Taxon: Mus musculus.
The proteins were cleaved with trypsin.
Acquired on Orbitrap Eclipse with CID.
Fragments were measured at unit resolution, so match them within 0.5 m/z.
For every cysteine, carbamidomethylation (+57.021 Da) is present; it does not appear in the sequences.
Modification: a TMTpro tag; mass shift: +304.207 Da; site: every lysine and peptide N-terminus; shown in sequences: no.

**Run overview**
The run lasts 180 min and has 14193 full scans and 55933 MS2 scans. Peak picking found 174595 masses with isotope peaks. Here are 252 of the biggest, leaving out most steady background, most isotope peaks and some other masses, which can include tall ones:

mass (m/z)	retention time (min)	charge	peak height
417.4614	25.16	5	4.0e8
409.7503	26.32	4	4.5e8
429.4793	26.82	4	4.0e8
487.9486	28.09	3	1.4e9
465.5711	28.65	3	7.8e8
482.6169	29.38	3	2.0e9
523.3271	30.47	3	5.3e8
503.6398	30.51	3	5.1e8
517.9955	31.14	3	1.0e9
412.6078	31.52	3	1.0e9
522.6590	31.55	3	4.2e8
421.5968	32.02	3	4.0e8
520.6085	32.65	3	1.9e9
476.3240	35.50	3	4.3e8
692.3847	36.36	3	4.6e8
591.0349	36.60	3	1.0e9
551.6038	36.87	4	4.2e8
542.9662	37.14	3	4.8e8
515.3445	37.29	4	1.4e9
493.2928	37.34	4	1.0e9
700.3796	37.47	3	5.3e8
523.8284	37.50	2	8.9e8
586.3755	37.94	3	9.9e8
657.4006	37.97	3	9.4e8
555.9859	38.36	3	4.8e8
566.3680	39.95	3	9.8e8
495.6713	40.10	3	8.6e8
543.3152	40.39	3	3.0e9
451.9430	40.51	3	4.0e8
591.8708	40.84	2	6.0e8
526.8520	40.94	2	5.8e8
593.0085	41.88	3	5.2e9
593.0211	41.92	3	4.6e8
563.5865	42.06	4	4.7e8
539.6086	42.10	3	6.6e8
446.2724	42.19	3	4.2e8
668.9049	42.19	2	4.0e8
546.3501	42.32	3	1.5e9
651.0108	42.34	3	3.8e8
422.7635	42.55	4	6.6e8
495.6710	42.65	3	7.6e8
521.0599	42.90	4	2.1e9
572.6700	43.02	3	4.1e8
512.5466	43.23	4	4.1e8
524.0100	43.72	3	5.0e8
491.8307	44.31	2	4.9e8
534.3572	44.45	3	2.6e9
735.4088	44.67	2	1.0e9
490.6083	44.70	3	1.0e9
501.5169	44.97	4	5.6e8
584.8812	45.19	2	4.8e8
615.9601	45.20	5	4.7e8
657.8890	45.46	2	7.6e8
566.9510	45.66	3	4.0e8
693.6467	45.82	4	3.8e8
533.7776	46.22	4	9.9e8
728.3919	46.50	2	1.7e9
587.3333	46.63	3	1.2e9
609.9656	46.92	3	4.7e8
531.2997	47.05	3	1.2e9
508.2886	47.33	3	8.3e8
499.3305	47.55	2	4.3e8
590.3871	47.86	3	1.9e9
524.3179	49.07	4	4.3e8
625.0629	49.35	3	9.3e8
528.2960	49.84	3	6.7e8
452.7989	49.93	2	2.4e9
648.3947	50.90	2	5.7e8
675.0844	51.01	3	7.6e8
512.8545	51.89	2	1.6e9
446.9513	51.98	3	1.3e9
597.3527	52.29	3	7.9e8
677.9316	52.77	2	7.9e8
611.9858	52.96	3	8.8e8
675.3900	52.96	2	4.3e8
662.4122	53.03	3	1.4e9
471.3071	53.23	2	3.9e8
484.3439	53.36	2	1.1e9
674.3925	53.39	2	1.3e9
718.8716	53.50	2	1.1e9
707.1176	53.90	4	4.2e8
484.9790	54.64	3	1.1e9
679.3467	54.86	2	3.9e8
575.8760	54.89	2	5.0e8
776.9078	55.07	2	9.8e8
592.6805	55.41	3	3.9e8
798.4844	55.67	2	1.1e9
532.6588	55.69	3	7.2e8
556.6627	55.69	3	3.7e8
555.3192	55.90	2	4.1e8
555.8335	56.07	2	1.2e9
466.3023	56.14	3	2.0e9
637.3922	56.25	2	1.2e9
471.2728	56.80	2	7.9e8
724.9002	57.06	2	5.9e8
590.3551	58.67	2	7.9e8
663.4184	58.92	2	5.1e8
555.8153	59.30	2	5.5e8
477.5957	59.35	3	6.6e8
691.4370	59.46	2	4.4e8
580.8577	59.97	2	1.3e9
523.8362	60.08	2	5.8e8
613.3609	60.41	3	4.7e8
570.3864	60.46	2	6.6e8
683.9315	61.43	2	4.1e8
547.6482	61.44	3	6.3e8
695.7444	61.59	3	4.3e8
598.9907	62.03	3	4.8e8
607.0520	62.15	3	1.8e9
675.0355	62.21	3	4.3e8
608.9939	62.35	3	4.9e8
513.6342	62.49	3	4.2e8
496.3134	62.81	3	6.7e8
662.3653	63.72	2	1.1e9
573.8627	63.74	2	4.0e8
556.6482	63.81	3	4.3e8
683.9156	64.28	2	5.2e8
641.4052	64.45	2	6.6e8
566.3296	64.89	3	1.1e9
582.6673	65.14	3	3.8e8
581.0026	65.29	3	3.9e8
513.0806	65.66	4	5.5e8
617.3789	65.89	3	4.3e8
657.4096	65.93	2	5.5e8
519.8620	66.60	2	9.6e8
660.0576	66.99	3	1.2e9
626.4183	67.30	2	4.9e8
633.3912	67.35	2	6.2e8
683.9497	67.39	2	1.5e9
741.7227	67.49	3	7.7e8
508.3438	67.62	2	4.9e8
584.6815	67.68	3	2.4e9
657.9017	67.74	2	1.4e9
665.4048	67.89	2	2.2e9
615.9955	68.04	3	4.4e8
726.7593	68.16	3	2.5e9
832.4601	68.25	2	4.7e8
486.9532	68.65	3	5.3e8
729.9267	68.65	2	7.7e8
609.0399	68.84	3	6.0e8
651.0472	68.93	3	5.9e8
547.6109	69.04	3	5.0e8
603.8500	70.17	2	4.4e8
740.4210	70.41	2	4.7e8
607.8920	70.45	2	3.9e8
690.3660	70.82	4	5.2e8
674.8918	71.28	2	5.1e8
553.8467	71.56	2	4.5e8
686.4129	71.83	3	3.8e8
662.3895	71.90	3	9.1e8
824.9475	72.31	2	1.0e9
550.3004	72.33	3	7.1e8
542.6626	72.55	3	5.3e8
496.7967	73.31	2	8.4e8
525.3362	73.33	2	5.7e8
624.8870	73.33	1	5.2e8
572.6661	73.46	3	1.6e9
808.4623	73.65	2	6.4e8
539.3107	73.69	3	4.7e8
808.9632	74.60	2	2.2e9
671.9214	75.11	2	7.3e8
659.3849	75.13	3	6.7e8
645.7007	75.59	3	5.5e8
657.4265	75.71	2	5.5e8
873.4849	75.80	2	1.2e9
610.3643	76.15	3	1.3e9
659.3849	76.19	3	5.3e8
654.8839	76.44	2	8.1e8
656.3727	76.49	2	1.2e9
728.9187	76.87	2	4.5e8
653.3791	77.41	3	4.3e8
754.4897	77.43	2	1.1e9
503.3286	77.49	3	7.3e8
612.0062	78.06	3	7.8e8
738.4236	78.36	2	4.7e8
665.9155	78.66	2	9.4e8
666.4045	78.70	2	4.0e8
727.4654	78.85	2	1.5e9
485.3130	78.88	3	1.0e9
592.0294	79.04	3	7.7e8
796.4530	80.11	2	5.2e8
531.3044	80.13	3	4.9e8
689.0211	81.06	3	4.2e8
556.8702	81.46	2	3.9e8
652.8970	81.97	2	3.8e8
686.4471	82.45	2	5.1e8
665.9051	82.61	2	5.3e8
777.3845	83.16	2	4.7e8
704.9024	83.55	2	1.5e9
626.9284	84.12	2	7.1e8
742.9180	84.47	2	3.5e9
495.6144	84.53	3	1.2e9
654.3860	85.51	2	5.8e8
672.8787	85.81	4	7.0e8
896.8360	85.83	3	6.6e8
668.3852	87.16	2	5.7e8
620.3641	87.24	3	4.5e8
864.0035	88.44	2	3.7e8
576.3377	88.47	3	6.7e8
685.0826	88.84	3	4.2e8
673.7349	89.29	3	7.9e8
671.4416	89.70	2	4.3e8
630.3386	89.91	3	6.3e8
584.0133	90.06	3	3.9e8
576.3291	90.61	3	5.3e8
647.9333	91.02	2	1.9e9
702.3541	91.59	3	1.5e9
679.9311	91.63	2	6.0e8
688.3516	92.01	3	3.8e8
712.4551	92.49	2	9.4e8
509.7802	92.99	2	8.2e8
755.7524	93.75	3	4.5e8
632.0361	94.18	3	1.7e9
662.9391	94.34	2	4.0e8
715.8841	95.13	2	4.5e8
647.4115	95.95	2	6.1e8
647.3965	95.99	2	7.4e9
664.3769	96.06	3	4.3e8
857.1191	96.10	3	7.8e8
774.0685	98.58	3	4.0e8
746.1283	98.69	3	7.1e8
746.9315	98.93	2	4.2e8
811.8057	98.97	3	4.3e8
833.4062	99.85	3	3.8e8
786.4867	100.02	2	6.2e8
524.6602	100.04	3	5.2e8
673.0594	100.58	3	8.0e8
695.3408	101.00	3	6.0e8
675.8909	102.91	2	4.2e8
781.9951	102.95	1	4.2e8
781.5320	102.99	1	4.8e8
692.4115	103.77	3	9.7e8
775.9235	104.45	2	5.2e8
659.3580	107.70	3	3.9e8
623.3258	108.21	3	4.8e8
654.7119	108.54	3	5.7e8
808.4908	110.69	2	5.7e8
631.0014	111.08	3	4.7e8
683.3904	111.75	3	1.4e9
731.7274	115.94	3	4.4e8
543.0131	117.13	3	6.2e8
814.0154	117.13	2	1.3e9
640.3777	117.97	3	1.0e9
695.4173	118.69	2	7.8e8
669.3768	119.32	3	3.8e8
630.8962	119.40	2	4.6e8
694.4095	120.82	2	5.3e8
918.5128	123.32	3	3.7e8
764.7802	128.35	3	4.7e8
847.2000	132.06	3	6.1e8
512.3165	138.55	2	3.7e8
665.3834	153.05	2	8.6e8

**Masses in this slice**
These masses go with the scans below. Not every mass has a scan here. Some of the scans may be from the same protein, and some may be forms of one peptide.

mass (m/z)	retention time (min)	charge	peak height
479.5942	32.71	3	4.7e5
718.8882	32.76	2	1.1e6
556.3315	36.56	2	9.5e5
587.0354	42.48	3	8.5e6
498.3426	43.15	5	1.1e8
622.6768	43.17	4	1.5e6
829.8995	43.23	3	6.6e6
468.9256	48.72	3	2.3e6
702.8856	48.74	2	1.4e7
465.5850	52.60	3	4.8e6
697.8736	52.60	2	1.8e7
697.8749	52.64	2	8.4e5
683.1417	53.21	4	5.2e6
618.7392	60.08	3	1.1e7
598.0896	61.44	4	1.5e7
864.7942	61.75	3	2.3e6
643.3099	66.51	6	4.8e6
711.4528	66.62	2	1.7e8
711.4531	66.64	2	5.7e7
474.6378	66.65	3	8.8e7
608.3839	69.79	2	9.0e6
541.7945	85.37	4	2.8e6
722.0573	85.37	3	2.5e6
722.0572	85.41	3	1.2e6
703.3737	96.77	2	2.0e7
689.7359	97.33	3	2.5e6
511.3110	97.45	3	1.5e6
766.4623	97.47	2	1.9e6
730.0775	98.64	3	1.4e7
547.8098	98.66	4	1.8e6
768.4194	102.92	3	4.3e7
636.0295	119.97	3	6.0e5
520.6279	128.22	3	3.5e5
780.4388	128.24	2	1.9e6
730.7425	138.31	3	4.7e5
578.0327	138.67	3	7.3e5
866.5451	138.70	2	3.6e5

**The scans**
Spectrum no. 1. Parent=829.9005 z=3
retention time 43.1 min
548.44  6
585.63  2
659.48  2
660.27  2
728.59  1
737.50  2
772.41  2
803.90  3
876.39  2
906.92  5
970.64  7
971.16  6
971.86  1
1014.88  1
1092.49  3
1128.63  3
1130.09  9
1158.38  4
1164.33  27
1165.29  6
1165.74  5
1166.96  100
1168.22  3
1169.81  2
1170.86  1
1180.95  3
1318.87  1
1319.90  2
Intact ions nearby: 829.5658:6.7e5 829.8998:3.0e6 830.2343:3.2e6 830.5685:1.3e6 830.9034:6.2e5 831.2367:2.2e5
Plausible peptides:
1. KKPLKQPK - probable
Protein: Translation machinery-associated protein 7 (Tma7, Q8K003)
Labelled peaks:
y2 548.44
b2^2 585.63
b5^2 906.92
b6^2 970.64
y6 1318.87

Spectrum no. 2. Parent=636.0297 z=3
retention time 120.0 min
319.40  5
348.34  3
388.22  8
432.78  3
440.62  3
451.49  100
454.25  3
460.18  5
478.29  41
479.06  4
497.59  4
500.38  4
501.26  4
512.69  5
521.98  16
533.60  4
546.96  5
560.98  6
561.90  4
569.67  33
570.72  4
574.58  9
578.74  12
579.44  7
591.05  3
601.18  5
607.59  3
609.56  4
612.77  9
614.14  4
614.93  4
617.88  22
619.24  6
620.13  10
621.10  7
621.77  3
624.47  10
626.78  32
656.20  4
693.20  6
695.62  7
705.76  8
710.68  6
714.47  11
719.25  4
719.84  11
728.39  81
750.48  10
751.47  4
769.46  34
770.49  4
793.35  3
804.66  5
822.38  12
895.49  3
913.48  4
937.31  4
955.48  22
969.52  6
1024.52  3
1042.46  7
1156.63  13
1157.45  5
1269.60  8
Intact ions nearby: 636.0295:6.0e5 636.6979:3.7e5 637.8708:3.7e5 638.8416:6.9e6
Plausible peptides:
1. TYSLWSNLWK - confident
Protein: Phosphatidylinositol-3-phosphate phosphatase MTMR7 (Mtmr7, Q9Z2C9)
Labelled peaks:
y1 451.49
b5^2 478.29
b6^2 521.98
y6^2 569.67
b7^2 578.74
b8-H2O^2 626.78
b9-H2O^2 or b9-NH3^2 719.84
b9^2 728.39
y3 750.48
b4 769.46
b4+i 770.49
b5 955.48
b6-H2O 1024.52
b6 1042.46
b7 1156.63
b7+i 1157.45
b8 1269.60

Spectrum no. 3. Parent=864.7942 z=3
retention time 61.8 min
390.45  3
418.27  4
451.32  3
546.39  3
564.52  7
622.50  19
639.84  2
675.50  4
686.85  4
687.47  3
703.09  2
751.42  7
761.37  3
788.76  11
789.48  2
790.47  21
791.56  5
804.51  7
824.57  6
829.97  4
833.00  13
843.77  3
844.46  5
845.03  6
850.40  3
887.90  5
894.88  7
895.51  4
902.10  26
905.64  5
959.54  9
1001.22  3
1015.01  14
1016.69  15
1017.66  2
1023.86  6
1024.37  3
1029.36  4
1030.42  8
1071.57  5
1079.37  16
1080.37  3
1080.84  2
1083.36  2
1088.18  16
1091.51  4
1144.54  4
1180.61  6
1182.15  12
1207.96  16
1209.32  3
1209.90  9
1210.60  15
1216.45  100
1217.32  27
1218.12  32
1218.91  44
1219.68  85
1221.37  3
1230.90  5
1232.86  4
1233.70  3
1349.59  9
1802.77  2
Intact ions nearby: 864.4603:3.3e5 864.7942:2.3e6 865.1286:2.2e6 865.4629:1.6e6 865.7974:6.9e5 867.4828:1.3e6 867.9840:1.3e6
Plausible peptides:
1. LQEETGEEEARPEPELK - confident
Protein: Chloride intracellular channel protein 6 (Clic6, Q8BHB9)
Labelled peaks:
a1 390.45
b1 418.27
y1 451.32
y2 564.52
y8^2 622.50
y9^2 686.85
y10^2 751.42
b11^2 788.76
y4 790.47
y4+i 791.56
b4 804.51
y12^2 844.46
y13^2 894.88
b13^2 902.10
b5 905.64
y14^2 959.54
b15^2 1015.01
y6 1016.69
y6+i 1017.66
y15^2 1024.37
b16^2 1071.57
y16-H2O^2 1079.37
y16^2 1088.18
b7 1091.51
b9 1349.59
b13 1802.77

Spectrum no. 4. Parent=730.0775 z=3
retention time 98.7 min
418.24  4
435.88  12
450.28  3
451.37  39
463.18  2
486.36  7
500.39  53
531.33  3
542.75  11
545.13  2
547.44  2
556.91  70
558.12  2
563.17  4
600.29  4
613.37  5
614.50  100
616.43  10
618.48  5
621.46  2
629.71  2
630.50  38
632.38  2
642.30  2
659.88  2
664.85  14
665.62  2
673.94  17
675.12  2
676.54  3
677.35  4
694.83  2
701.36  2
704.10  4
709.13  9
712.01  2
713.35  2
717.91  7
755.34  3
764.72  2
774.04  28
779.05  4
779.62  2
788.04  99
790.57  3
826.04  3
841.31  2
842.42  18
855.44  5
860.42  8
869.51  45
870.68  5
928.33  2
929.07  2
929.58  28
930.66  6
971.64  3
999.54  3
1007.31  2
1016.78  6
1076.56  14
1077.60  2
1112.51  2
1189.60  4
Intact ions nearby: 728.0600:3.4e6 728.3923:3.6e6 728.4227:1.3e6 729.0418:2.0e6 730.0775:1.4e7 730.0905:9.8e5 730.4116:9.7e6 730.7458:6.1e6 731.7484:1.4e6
Plausible peptides:
1. LISHDELFSDIYK - confident
Protein: Translationally-controlled tumor protein (Tpt1, P63028)
Labelled peaks:
b1 418.24
b5^2 435.88
y1 451.37
b6^2 500.39
b2 531.33
b7^2 556.91
y2 614.50
b3 618.48
b8^2 630.50
b9-H2O^2 664.85
b9^2 673.94
b11^2 788.04
y4 842.42
b12^2 869.51
y5 929.58
y5+i 930.66
b6 999.54
y6 1076.56
y6+i 1077.60
y7 1189.60

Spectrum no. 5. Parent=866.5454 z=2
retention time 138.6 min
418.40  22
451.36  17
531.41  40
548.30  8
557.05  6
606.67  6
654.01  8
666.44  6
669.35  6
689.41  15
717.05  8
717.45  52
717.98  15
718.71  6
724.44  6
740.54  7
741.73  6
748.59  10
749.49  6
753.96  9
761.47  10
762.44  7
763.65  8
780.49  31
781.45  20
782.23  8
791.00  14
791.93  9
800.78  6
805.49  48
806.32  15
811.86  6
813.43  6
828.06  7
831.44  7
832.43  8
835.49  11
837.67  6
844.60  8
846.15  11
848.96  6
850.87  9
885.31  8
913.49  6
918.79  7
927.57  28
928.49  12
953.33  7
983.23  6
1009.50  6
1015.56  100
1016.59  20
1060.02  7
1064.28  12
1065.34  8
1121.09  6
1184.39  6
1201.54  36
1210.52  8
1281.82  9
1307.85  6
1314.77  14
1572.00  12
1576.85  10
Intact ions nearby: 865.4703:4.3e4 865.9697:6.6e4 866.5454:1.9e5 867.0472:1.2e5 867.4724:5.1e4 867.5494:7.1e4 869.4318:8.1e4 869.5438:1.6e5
Plausible peptides:
1. LLWPLPWAK - confident
Protein: Small integral membrane protein 40 (Smim40, A0A2I3BQC3)
Labelled peaks:
b1 418.40
y1 451.36
b2 531.41
a3 689.41
b3 717.45
y4 805.49
y4+i 806.32
b5 927.57
b5+i 928.49
y6 1015.56
y6+i 1016.59
y7 1201.54
b8 1281.82
y8 1314.77

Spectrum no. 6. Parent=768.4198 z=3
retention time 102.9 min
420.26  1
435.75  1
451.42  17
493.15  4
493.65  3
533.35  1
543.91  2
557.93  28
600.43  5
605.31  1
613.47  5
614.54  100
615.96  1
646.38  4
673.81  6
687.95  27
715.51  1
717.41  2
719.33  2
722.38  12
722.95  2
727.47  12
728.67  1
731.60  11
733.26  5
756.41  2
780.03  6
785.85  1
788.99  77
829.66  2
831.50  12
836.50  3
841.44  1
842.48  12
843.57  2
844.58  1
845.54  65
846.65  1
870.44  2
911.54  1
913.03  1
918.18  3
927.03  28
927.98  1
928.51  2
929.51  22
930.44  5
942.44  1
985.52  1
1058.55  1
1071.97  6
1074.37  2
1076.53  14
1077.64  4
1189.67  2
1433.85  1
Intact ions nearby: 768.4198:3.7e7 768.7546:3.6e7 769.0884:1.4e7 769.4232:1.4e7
Compared with scan 4, the neutral mass is about 115.03 Da heavier. Recurring here: that scan's y1, y4, y5, y6 and y7. Moved by the same mass, divided by the ion's charge: that scan's b2 to 646.38 (b3 here), b5^2 to 493.15 (b6^2 here), b6^2 to 557.93 (b7^2 here), b7^2 to 614.54 (b8^2 here), b8^2 to 687.95 (b9^2 here).
Plausible peptides:
1. DLISHDELFSDIYK - confident
Protein: Translationally-controlled tumor protein (Tpt1, P63028)
Labelled peaks:
y1 451.42
b6^2 493.15
b7^2 557.93
b8^2 614.54
b3 646.38
b9^2 687.95
b10-H2O^2 722.38
y3 727.47
b10^2 731.60
b11-H2O^2 780.03
b11^2 788.99
b12-H2O^2 836.50
y4 842.48
y4+i 843.57
b12^2 845.54
b13-H2O^2 918.18
b13^2 927.03
y5 929.51
y5+i 930.44
y6 1076.53
y6+i 1077.64
y7 1189.67

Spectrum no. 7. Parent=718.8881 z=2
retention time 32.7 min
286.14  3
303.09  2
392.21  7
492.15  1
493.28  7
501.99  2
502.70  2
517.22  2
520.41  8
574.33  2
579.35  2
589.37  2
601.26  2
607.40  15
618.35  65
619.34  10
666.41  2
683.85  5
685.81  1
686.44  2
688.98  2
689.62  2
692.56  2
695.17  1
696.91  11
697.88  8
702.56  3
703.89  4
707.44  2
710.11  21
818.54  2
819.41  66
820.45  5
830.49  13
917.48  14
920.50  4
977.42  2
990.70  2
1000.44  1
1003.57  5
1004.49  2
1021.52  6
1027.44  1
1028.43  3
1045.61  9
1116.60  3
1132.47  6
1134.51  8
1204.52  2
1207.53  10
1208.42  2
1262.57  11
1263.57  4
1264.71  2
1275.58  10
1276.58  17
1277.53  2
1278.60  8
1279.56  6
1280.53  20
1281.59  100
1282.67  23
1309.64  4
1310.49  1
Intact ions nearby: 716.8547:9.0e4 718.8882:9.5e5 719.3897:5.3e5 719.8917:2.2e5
Plausible peptides:
1. SQSPDTTIQR - confident
Protein: Transportin-1 (Tnpo1, Q8BFY9)
Labelled peaks:
y2-NH3 286.14
b1 392.21
b2 520.41
b3 607.40
y5 618.35
y5+i 619.34
b4-H2O 686.44
parent-H2O^2 710.11
b5 819.41
b5+i 820.45
y7 830.49
y8 917.48
b6 920.50
b7-H2O 1003.57
b7 1021.52
y9-NH3 1028.43
y9 1045.61
b8-H2O 1116.60
b8 1134.51
b9 1262.57
b9+i 1263.57

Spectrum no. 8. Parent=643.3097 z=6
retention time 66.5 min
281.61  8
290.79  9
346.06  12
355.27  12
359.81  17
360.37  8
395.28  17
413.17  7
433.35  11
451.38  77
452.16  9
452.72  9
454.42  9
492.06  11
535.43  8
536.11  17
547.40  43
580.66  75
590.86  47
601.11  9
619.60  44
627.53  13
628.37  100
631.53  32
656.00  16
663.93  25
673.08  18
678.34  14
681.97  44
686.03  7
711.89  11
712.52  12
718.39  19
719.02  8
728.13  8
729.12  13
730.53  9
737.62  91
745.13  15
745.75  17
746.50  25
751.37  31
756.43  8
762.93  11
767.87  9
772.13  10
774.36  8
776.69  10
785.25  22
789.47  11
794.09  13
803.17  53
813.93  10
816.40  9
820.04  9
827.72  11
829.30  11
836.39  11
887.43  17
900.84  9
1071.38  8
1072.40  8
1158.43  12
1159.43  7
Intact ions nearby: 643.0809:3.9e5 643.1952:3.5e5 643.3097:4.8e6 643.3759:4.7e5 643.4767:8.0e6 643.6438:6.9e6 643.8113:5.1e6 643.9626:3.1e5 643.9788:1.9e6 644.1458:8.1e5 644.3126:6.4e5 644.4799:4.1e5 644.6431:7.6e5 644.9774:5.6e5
Plausible peptides:
1. QADVADQQTTELPAEN(deam)GETENQSPASEEEK - likely
2. QADVADQQTTELPAENGETEN(deam)QSPASEEEK - unlikely
Protein: Non-histone chromosomal protein HMG-14 (Hmgn1, P18608), if the peptide is right
Labelled peaks (first sequence):
y2^2 290.79
b1 433.35
y1 451.38
y7^2 547.40
y2 580.66
y8^2 590.86
b3 619.60
b9^2 631.53
b10^2 681.97
b4 718.39
y11^2 776.69
b5 789.47
b12^2 803.17

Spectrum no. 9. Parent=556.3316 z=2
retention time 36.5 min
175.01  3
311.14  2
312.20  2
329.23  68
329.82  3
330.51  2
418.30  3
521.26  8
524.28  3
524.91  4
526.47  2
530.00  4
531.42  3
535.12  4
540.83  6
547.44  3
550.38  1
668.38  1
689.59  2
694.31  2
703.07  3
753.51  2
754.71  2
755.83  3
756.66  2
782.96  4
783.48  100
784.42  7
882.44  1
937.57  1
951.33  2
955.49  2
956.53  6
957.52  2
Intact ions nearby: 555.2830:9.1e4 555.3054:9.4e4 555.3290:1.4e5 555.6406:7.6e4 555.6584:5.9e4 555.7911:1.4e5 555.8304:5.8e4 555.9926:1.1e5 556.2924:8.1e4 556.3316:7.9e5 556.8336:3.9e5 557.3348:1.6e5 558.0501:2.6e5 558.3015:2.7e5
Plausible peptides:
1. IIHDPGR - probable
Protein: Large ribosomal subunit protein uL2 (Rpl8, P62918)
Labelled peaks:
y1 175.01
y3 329.23
b1 418.30
b2 531.42
parent-H2O^2 547.44
b4 783.48
b4+i 784.42
b6 937.57

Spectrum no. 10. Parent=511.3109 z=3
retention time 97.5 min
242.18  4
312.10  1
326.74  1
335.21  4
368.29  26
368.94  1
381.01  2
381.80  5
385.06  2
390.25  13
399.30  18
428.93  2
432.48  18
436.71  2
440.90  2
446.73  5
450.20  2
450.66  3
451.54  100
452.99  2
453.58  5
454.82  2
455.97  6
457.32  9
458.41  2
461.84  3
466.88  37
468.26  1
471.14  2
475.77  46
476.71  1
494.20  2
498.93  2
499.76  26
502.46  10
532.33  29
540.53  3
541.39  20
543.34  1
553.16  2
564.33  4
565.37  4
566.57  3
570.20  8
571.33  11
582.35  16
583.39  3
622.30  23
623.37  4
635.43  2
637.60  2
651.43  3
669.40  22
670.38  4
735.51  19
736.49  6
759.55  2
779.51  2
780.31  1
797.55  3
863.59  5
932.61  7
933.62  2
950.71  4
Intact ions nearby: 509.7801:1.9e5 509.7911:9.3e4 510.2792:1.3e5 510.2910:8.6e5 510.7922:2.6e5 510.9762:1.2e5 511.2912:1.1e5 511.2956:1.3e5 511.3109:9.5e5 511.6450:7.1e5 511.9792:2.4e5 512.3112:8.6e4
Plausible peptides:
1. FGLIQSMK - confident
Protein: IST1 homolog (Ist1, Q9CX00)
Labelled peaks:
y3^2 335.21
b4^2 368.29
y4-H2O^2 390.25
y4^2 399.30
b5^2 432.48
y1 451.54
y5^2 455.97
b6-H2O^2 466.88
b6^2 475.77
y2-H2O 564.33
y2-NH3 565.37
y2 582.35
y2+i 583.39
b3 622.30
b3+i 623.37
y3-H2O 651.43
y3 669.40
y3+i 670.38
b4 735.51
b4+i 736.49
y4-H2O 779.51
y4-H2O+i 780.31
y4 797.55
b5 863.59
b6-H2O 932.61
b6-H2O+i 933.62
b6 950.71

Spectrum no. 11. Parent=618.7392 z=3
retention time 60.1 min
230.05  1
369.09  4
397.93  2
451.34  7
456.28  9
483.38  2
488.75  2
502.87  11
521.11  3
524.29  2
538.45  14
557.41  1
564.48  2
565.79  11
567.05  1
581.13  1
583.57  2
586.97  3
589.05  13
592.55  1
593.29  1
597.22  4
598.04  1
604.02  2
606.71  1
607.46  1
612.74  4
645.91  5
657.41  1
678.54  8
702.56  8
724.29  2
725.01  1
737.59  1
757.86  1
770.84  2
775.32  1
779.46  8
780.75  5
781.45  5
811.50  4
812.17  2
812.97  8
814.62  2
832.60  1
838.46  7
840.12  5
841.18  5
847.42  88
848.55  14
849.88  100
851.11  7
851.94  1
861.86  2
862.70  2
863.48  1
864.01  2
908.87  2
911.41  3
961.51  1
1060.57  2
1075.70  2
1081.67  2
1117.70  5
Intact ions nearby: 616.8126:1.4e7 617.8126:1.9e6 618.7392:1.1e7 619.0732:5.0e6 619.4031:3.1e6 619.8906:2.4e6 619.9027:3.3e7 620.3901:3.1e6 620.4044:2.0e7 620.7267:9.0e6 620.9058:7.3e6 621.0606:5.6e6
Plausible peptides:
1. KGPLATGGIK - confident
Protein: Translation machinery-associated protein 7 (Tma7, Q8K003)
Labelled peaks:
y1 451.34
b4^2 502.87
b5^2 538.45
y2 564.48
b6^2 589.05
b8^2 645.91
y4 678.54
b9^2 702.56
y5 779.46
y8 1060.57
y9 1117.70

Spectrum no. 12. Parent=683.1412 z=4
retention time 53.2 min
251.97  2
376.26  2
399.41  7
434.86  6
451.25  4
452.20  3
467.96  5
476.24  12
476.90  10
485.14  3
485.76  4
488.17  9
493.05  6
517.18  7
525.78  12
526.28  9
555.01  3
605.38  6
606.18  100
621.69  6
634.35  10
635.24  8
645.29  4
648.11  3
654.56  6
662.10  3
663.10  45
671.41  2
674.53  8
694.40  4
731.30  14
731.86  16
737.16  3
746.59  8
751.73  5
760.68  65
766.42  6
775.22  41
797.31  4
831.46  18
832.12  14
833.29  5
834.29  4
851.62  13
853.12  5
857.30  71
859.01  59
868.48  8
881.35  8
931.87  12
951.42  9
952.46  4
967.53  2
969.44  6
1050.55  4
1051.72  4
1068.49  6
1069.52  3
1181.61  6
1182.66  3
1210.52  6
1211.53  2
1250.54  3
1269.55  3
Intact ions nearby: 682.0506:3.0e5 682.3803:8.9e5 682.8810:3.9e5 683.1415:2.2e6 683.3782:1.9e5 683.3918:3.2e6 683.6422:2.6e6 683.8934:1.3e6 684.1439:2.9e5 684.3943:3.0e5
Plausible peptides:
1. ASGNYATVISHNPETKK - confident
Protein: Large ribosomal subunit protein uL2 (Rpl8, P62918)
Labelled peaks:
b1 376.26
y1 451.25
b8-H2O^2 525.78
y5^2 606.18
b4 634.35
y6^2 663.10
b12^2 or b16^3 760.68
y8^2 775.22
b5 797.31
y9^2 831.46
b6 868.48
y10^2 881.35
y11^2 931.87
b7-H2O 951.42
b7 969.44
b8-H2O 1050.55
b8 1068.49
b8+i 1069.52
b9 1181.61
b9+i 1182.66

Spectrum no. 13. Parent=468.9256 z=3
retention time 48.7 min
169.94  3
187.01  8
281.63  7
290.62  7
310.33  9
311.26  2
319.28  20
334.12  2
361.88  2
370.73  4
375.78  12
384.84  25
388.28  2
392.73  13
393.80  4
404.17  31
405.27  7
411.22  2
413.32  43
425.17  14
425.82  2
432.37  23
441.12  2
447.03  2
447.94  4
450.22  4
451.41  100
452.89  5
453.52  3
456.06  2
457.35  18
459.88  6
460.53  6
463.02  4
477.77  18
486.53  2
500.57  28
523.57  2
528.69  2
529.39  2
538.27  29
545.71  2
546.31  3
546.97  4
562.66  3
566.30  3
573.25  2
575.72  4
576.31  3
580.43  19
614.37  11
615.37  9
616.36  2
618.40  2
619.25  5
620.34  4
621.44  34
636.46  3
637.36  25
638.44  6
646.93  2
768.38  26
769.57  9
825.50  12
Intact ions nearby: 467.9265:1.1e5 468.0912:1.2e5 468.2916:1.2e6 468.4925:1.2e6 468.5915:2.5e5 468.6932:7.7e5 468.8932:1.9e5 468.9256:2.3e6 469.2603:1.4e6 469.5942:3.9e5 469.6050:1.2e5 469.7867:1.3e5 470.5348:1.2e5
Plausible peptides:
1. SDNFGEK - confident
Protein: Calretinin (Calb2, Q08331)
Labelled peaks:
y3^2 319.28
b4-H2O^2 375.78
b4^2 384.84
y4^2 392.73
b5-H2O^2 404.17
b5^2 413.32
y1 451.41
b6^2 477.77
y2 580.43
b3 621.44
y3 637.36
y3+i 638.44
b4 768.38
b4+i 769.57
b5 825.50

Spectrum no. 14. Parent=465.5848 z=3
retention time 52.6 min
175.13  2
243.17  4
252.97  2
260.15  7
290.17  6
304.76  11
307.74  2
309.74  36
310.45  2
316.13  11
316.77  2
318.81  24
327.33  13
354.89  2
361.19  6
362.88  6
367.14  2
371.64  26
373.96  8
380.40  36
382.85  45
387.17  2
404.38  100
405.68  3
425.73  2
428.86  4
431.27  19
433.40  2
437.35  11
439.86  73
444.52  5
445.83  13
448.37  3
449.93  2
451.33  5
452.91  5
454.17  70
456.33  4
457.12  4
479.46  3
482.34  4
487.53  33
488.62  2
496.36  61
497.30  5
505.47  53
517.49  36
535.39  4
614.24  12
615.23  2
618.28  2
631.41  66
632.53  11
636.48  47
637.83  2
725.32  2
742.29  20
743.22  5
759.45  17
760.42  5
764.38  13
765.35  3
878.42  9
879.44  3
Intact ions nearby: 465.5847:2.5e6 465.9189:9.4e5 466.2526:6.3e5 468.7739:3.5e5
Plausible peptides:
1. VTMQNLNDR - confident
Protein: Keratin, type I cytoskeletal 10 (KRT10, P13645, Homo sapiens) (or a close relative), a common contaminant
Labelled peaks:
y1 175.13
y2 290.17
y5^2 316.13
b3^2 318.81
y6^2 380.40
b4^2 382.85
b1 404.38
b5^2 439.86
y7^2 445.83
b6-H2O^2 or y8-H2O^2 487.53
y8^2 or b6^2 496.36
b2 505.47
y4 517.49
y5 631.41
y5+i 632.53
b3 636.48
y6 759.45
y6+i 760.42
b4 764.38
b4+i 765.35
b5 878.42
b5+i 879.44

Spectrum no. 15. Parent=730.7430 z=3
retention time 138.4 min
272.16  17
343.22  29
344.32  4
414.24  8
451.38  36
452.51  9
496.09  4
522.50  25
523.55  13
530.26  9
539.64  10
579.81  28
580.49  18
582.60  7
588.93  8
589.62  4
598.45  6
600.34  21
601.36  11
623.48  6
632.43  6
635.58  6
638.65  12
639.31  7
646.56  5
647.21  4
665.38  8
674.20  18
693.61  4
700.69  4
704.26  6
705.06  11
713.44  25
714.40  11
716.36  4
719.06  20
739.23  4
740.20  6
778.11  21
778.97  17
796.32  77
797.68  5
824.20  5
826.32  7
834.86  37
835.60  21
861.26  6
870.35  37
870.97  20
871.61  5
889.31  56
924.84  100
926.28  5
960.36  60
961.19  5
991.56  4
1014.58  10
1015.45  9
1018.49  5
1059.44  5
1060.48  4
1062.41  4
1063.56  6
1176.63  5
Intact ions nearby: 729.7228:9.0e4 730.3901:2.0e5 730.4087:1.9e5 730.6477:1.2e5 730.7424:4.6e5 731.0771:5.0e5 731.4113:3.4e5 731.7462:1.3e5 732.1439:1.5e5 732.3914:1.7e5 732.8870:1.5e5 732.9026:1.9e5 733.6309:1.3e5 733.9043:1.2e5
Plausible peptides:
1. LDSGLAESVSTLIWAAPR - probable
Protein: IST1 homolog (Ist1, Q9CX00)
Labelled peaks:
y2 272.16
y3 343.22
y4 414.24
b9-H2O^2 579.81
b9^2 588.93
y5 600.34
y5+i 601.36
b10-H2O^2 623.48
b10^2 632.43
y12^2 665.38
y6 713.44
y6+i 714.40
b13^2 796.32
y7 826.32
b14^2 889.31
b15^2 924.84
b16^2 960.36
y9 1014.58
b9 1176.63

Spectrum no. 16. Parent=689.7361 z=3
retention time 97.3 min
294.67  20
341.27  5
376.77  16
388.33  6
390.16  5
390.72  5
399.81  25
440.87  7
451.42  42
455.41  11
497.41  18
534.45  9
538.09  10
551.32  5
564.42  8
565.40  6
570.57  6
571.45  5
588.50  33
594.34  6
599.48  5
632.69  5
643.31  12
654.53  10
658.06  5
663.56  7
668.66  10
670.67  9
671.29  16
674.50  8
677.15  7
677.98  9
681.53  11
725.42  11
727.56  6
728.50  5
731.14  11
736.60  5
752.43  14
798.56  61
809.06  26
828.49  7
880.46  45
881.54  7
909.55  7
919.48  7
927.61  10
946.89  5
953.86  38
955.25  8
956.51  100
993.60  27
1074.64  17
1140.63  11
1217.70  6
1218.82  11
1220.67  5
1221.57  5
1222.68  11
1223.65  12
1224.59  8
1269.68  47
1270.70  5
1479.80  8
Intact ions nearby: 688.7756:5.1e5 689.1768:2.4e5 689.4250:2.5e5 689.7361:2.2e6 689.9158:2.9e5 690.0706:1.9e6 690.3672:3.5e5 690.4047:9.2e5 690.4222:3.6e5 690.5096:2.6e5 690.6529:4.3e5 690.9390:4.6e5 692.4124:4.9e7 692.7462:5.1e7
Plausible peptides:
1. TQFAQIFEPLHK - confident
Protein: Sister chromatid cohesion protein PDS5 homolog B (Pds5b, Q4VA53)
Labelled peaks:
y2^2 294.67
b4^2 376.77
y4^2 399.81
y1 451.42
b6^2 497.41
b2 534.45
y6^2 538.09
y2 588.50
y7^2 594.34
b3 681.53
b4 752.43
y4 798.56
b11^2 809.06
b5 880.46
b5+i 881.54
y5-H2O 909.55
y5 927.61
b6 993.60
y6 1074.64
b7 1140.63
b8 1269.68
b8+i 1270.70
b10 1479.80

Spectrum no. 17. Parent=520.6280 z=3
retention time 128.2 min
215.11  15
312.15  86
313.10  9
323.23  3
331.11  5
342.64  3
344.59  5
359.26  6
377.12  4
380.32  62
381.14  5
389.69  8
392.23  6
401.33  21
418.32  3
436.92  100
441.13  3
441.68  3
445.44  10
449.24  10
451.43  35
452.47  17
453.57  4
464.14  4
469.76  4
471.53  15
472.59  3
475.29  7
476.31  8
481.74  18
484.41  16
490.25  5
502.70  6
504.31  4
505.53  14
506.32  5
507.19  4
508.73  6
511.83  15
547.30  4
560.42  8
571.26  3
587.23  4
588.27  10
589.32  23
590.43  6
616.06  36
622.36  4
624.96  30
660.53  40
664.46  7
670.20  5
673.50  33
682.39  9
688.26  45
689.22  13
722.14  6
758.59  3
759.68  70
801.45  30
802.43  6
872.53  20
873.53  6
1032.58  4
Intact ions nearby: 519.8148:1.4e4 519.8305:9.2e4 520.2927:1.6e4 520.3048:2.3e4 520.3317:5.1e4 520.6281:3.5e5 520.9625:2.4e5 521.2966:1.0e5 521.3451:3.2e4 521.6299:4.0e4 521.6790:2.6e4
Plausible peptides:
1. LEIVLCSEPPV - confident
Protein: Calretinin (Calb2, Q08331)
Labelled peaks:
y2 215.11
y3 312.15
b4^2 380.32
b1 418.32
b5^2 436.92
y4 441.13
b2 547.30
b7^2 560.42
b8-H2O^2 616.06
b8^2 624.96
b3 660.53
b9^2 673.50
y6 688.26
y6+i 689.22
y7 801.45
y7+i 802.43
b5 872.53
b5+i 873.53
b6 1032.58

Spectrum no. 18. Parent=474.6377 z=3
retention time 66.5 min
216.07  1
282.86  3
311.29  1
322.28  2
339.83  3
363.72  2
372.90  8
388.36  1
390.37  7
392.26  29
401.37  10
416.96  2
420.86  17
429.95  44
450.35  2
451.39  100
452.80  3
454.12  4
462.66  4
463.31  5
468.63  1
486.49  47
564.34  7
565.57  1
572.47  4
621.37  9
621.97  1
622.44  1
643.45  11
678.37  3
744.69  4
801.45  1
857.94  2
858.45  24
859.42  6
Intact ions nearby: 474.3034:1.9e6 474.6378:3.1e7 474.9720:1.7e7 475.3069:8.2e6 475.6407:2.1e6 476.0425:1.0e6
Relative to scan 11, the neutral mass is about 432.30 Da lighter. Shared peaks include scan 11's y1, y2 and y4. Shifted by that mass, divided by the ion's charge: that scan's b5^2 to 322.28 (b4^2 here), b6^2 to 372.90 (b5^2 here), b8^2 to 429.95 (b7^2 here), b9^2 to 486.49 (b8^2 here).
Plausible peptides:
1. GPLATGGIK - confident
Protein: Translation machinery-associated protein 7 (Tma7, Q8K003)
Labelled peaks:
y2^2 282.86
b4^2 322.28
y4^2 339.83
b5-H2O^2 363.72
b5^2 372.90
y5^2 390.37
b6-H2O^2 392.26
b6^2 401.37
y6-H2O^2 416.96
b7-H2O^2 420.86
b7^2 429.95
y1 451.39
b8^2 486.49
y2 564.34
b3 572.47
y3 621.37
b4 643.45
y4 678.37
b5 744.69
b6 801.45
b7 858.45
b7+i 859.42

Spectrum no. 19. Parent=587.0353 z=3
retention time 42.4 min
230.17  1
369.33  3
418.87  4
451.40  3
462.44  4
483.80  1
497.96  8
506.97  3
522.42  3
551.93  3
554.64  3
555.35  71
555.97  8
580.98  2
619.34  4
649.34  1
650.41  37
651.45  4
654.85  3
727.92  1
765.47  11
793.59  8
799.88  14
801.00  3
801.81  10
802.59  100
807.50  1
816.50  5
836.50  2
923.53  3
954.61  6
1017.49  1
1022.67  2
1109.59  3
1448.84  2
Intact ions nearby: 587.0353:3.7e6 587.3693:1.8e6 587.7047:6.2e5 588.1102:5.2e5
Plausible peptides:
1. KVSADGAAK - confident
Protein: Non-histone chromosomal protein HMG-14 (Hmgn1, P18608)
Labelled peaks:
b1^2 369.33
y1 451.40
b4^2 497.96
y2 522.42
b5^2 555.35
b7^2 619.34
y4 650.41
y4+i 651.45
b8^2 654.85
y5 765.47
y7 923.53
y8 1022.67
b5 1109.59

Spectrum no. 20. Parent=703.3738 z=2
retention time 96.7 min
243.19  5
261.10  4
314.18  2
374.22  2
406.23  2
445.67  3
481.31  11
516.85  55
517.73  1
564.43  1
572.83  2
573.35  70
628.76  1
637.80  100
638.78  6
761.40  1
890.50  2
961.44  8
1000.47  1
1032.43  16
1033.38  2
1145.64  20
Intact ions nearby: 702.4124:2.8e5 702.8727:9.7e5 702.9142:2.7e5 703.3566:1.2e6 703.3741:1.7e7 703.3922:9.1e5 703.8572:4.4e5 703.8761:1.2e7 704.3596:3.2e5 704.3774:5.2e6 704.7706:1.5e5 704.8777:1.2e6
Plausible peptides:
1. TPEEEAALEL - confident
Protein: Small integral membrane protein 40 (Smim40, A0A2I3BQC3)
Labelled peaks:
y2-H2O 243.19
y2 261.10
y3 374.22
b1 406.23
b4 761.40
b5 890.50
b6 961.44
y9 1000.47
b7 1032.43
b7+i 1033.38
b8 1145.64

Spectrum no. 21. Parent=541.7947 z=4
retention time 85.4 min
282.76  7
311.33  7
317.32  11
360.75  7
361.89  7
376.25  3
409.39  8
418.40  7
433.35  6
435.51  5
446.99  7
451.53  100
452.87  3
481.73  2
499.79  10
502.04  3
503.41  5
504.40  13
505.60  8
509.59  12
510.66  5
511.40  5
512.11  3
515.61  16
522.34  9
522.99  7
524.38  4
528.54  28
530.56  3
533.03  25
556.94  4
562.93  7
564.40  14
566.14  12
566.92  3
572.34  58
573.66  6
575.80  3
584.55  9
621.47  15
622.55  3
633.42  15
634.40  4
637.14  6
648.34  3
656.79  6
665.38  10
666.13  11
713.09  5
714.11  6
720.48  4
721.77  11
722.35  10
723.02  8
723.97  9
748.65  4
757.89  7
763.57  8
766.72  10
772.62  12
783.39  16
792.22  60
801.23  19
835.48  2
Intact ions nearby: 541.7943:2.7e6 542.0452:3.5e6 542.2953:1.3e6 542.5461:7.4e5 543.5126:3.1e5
Plausible peptides:
1. AGAESDGQFQFTGIK - confident
Protein: ATP synthase F(0) complex subunit k, mitochondrial (Atp5mk, Q78IK2)
Labelled peaks:
b1 376.25
y1 451.53
b3 504.40
y2 564.40
y7^2 or b14^3 572.34
b9^2 584.55
y3 621.47
y3+i 622.55
b4 633.42
b4+i 634.40
b10^2 648.34
y9^2 665.38
b5 720.48
y10^2 723.02
b12-H2O^2 763.57
y11^2 766.72
b12^2 772.62
b13-H2O^2 792.22
b13^2 801.23
b6 835.48

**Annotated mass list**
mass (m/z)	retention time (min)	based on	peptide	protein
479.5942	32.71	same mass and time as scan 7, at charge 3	SQSPDTTIQR	Tnpo1
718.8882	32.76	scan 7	SQSPDTTIQR	Tnpo1
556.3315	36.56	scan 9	IIHDPGR	Rpl8
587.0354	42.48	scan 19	KVSADGAAK	Hmgn1
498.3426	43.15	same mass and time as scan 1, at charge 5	KKPLKQPK	Tma7
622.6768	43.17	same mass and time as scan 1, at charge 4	KKPLKQPK	Tma7
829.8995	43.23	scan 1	KKPLKQPK	Tma7
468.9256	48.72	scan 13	SDNFGEK	Calb2
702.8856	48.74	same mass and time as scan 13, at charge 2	SDNFGEK	Calb2
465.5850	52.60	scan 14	VTMQNLNDR	KRT10 of Homo sapiens (or a close relative), a contaminant
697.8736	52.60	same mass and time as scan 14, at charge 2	VTMQNLNDR	KRT10 of Homo sapiens (or a close relative), a contaminant
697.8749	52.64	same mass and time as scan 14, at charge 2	VTMQNLNDR	KRT10 of Homo sapiens (or a close relative), a contaminant
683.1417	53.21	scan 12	ASGNYATVISHNPETKK	Rpl8
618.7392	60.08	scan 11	KGPLATGGIK	Tma7
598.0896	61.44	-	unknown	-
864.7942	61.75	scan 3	LQEETGEEEARPEPELK	Clic6
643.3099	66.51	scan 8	QADVADQQTTELPAEN(deam)GETENQSPASEEEK (uncertain)	Hmgn1, if the peptide is right
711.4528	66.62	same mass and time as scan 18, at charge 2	GPLATGGIK	Tma7
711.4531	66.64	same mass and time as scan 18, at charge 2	GPLATGGIK	Tma7
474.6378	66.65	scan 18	GPLATGGIK	Tma7
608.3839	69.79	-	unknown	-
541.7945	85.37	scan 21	AGAESDGQFQFTGIK	Atp5mk
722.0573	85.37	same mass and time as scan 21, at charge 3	AGAESDGQFQFTGIK	Atp5mk
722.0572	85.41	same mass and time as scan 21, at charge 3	AGAESDGQFQFTGIK	Atp5mk
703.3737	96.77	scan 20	TPEEEAALEL	Smim40
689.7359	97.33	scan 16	TQFAQIFEPLHK	Pds5b
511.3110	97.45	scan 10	FGLIQSMK	Ist1
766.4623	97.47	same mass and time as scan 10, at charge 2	FGLIQSMK	Ist1
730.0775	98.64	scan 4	LISHDELFSDIYK	Tpt1
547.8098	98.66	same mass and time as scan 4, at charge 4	LISHDELFSDIYK	Tpt1
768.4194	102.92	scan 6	DLISHDELFSDIYK	Tpt1
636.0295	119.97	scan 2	TYSLWSNLWK	Mtmr7
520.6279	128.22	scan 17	LEIVLCSEPPV	Calb2
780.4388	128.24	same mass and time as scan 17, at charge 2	LEIVLCSEPPV	Calb2
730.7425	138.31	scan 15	LDSGLAESVSTLIWAAPR	Ist1
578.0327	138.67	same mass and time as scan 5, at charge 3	LLWPLPWAK	Smim40
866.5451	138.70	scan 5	LLWPLPWAK	Smim40

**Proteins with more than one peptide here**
- Scans 1, 11 and 18: 3 peptides of Translation machinery-associated protein 7 (Tma7, Q8K003). These scans cover residues 9-16 and 50-59 of its 64 residues.
- Scans 4 and 6: 2 peptides of Translationally-controlled tumor protein (Tpt1, P63028). These scans cover residues 6-19 of its 172 residues.
- Scans 5 and 20: 2 peptides of Small integral membrane protein 40 (Smim40, A0A2I3BQC3). These scans cover residues 56-64 and 72-81 of its 81 residues.
- Scans 9 and 12: 2 peptides of Large ribosomal subunit protein uL2 (Rpl8, P62918). These scans cover residues 48-54 and 129-145 of its 257 residues.
- Scans 10 and 15: 2 peptides of IST1 homolog (Ist1, Q9CX00). These scans cover residues 83-90 and 92-109 of its 362 residues.
- Scans 13 and 17: 2 peptides of Calretinin (Calb2, Q08331). These scans cover residues 61-67 and 261-271 of its 271 residues.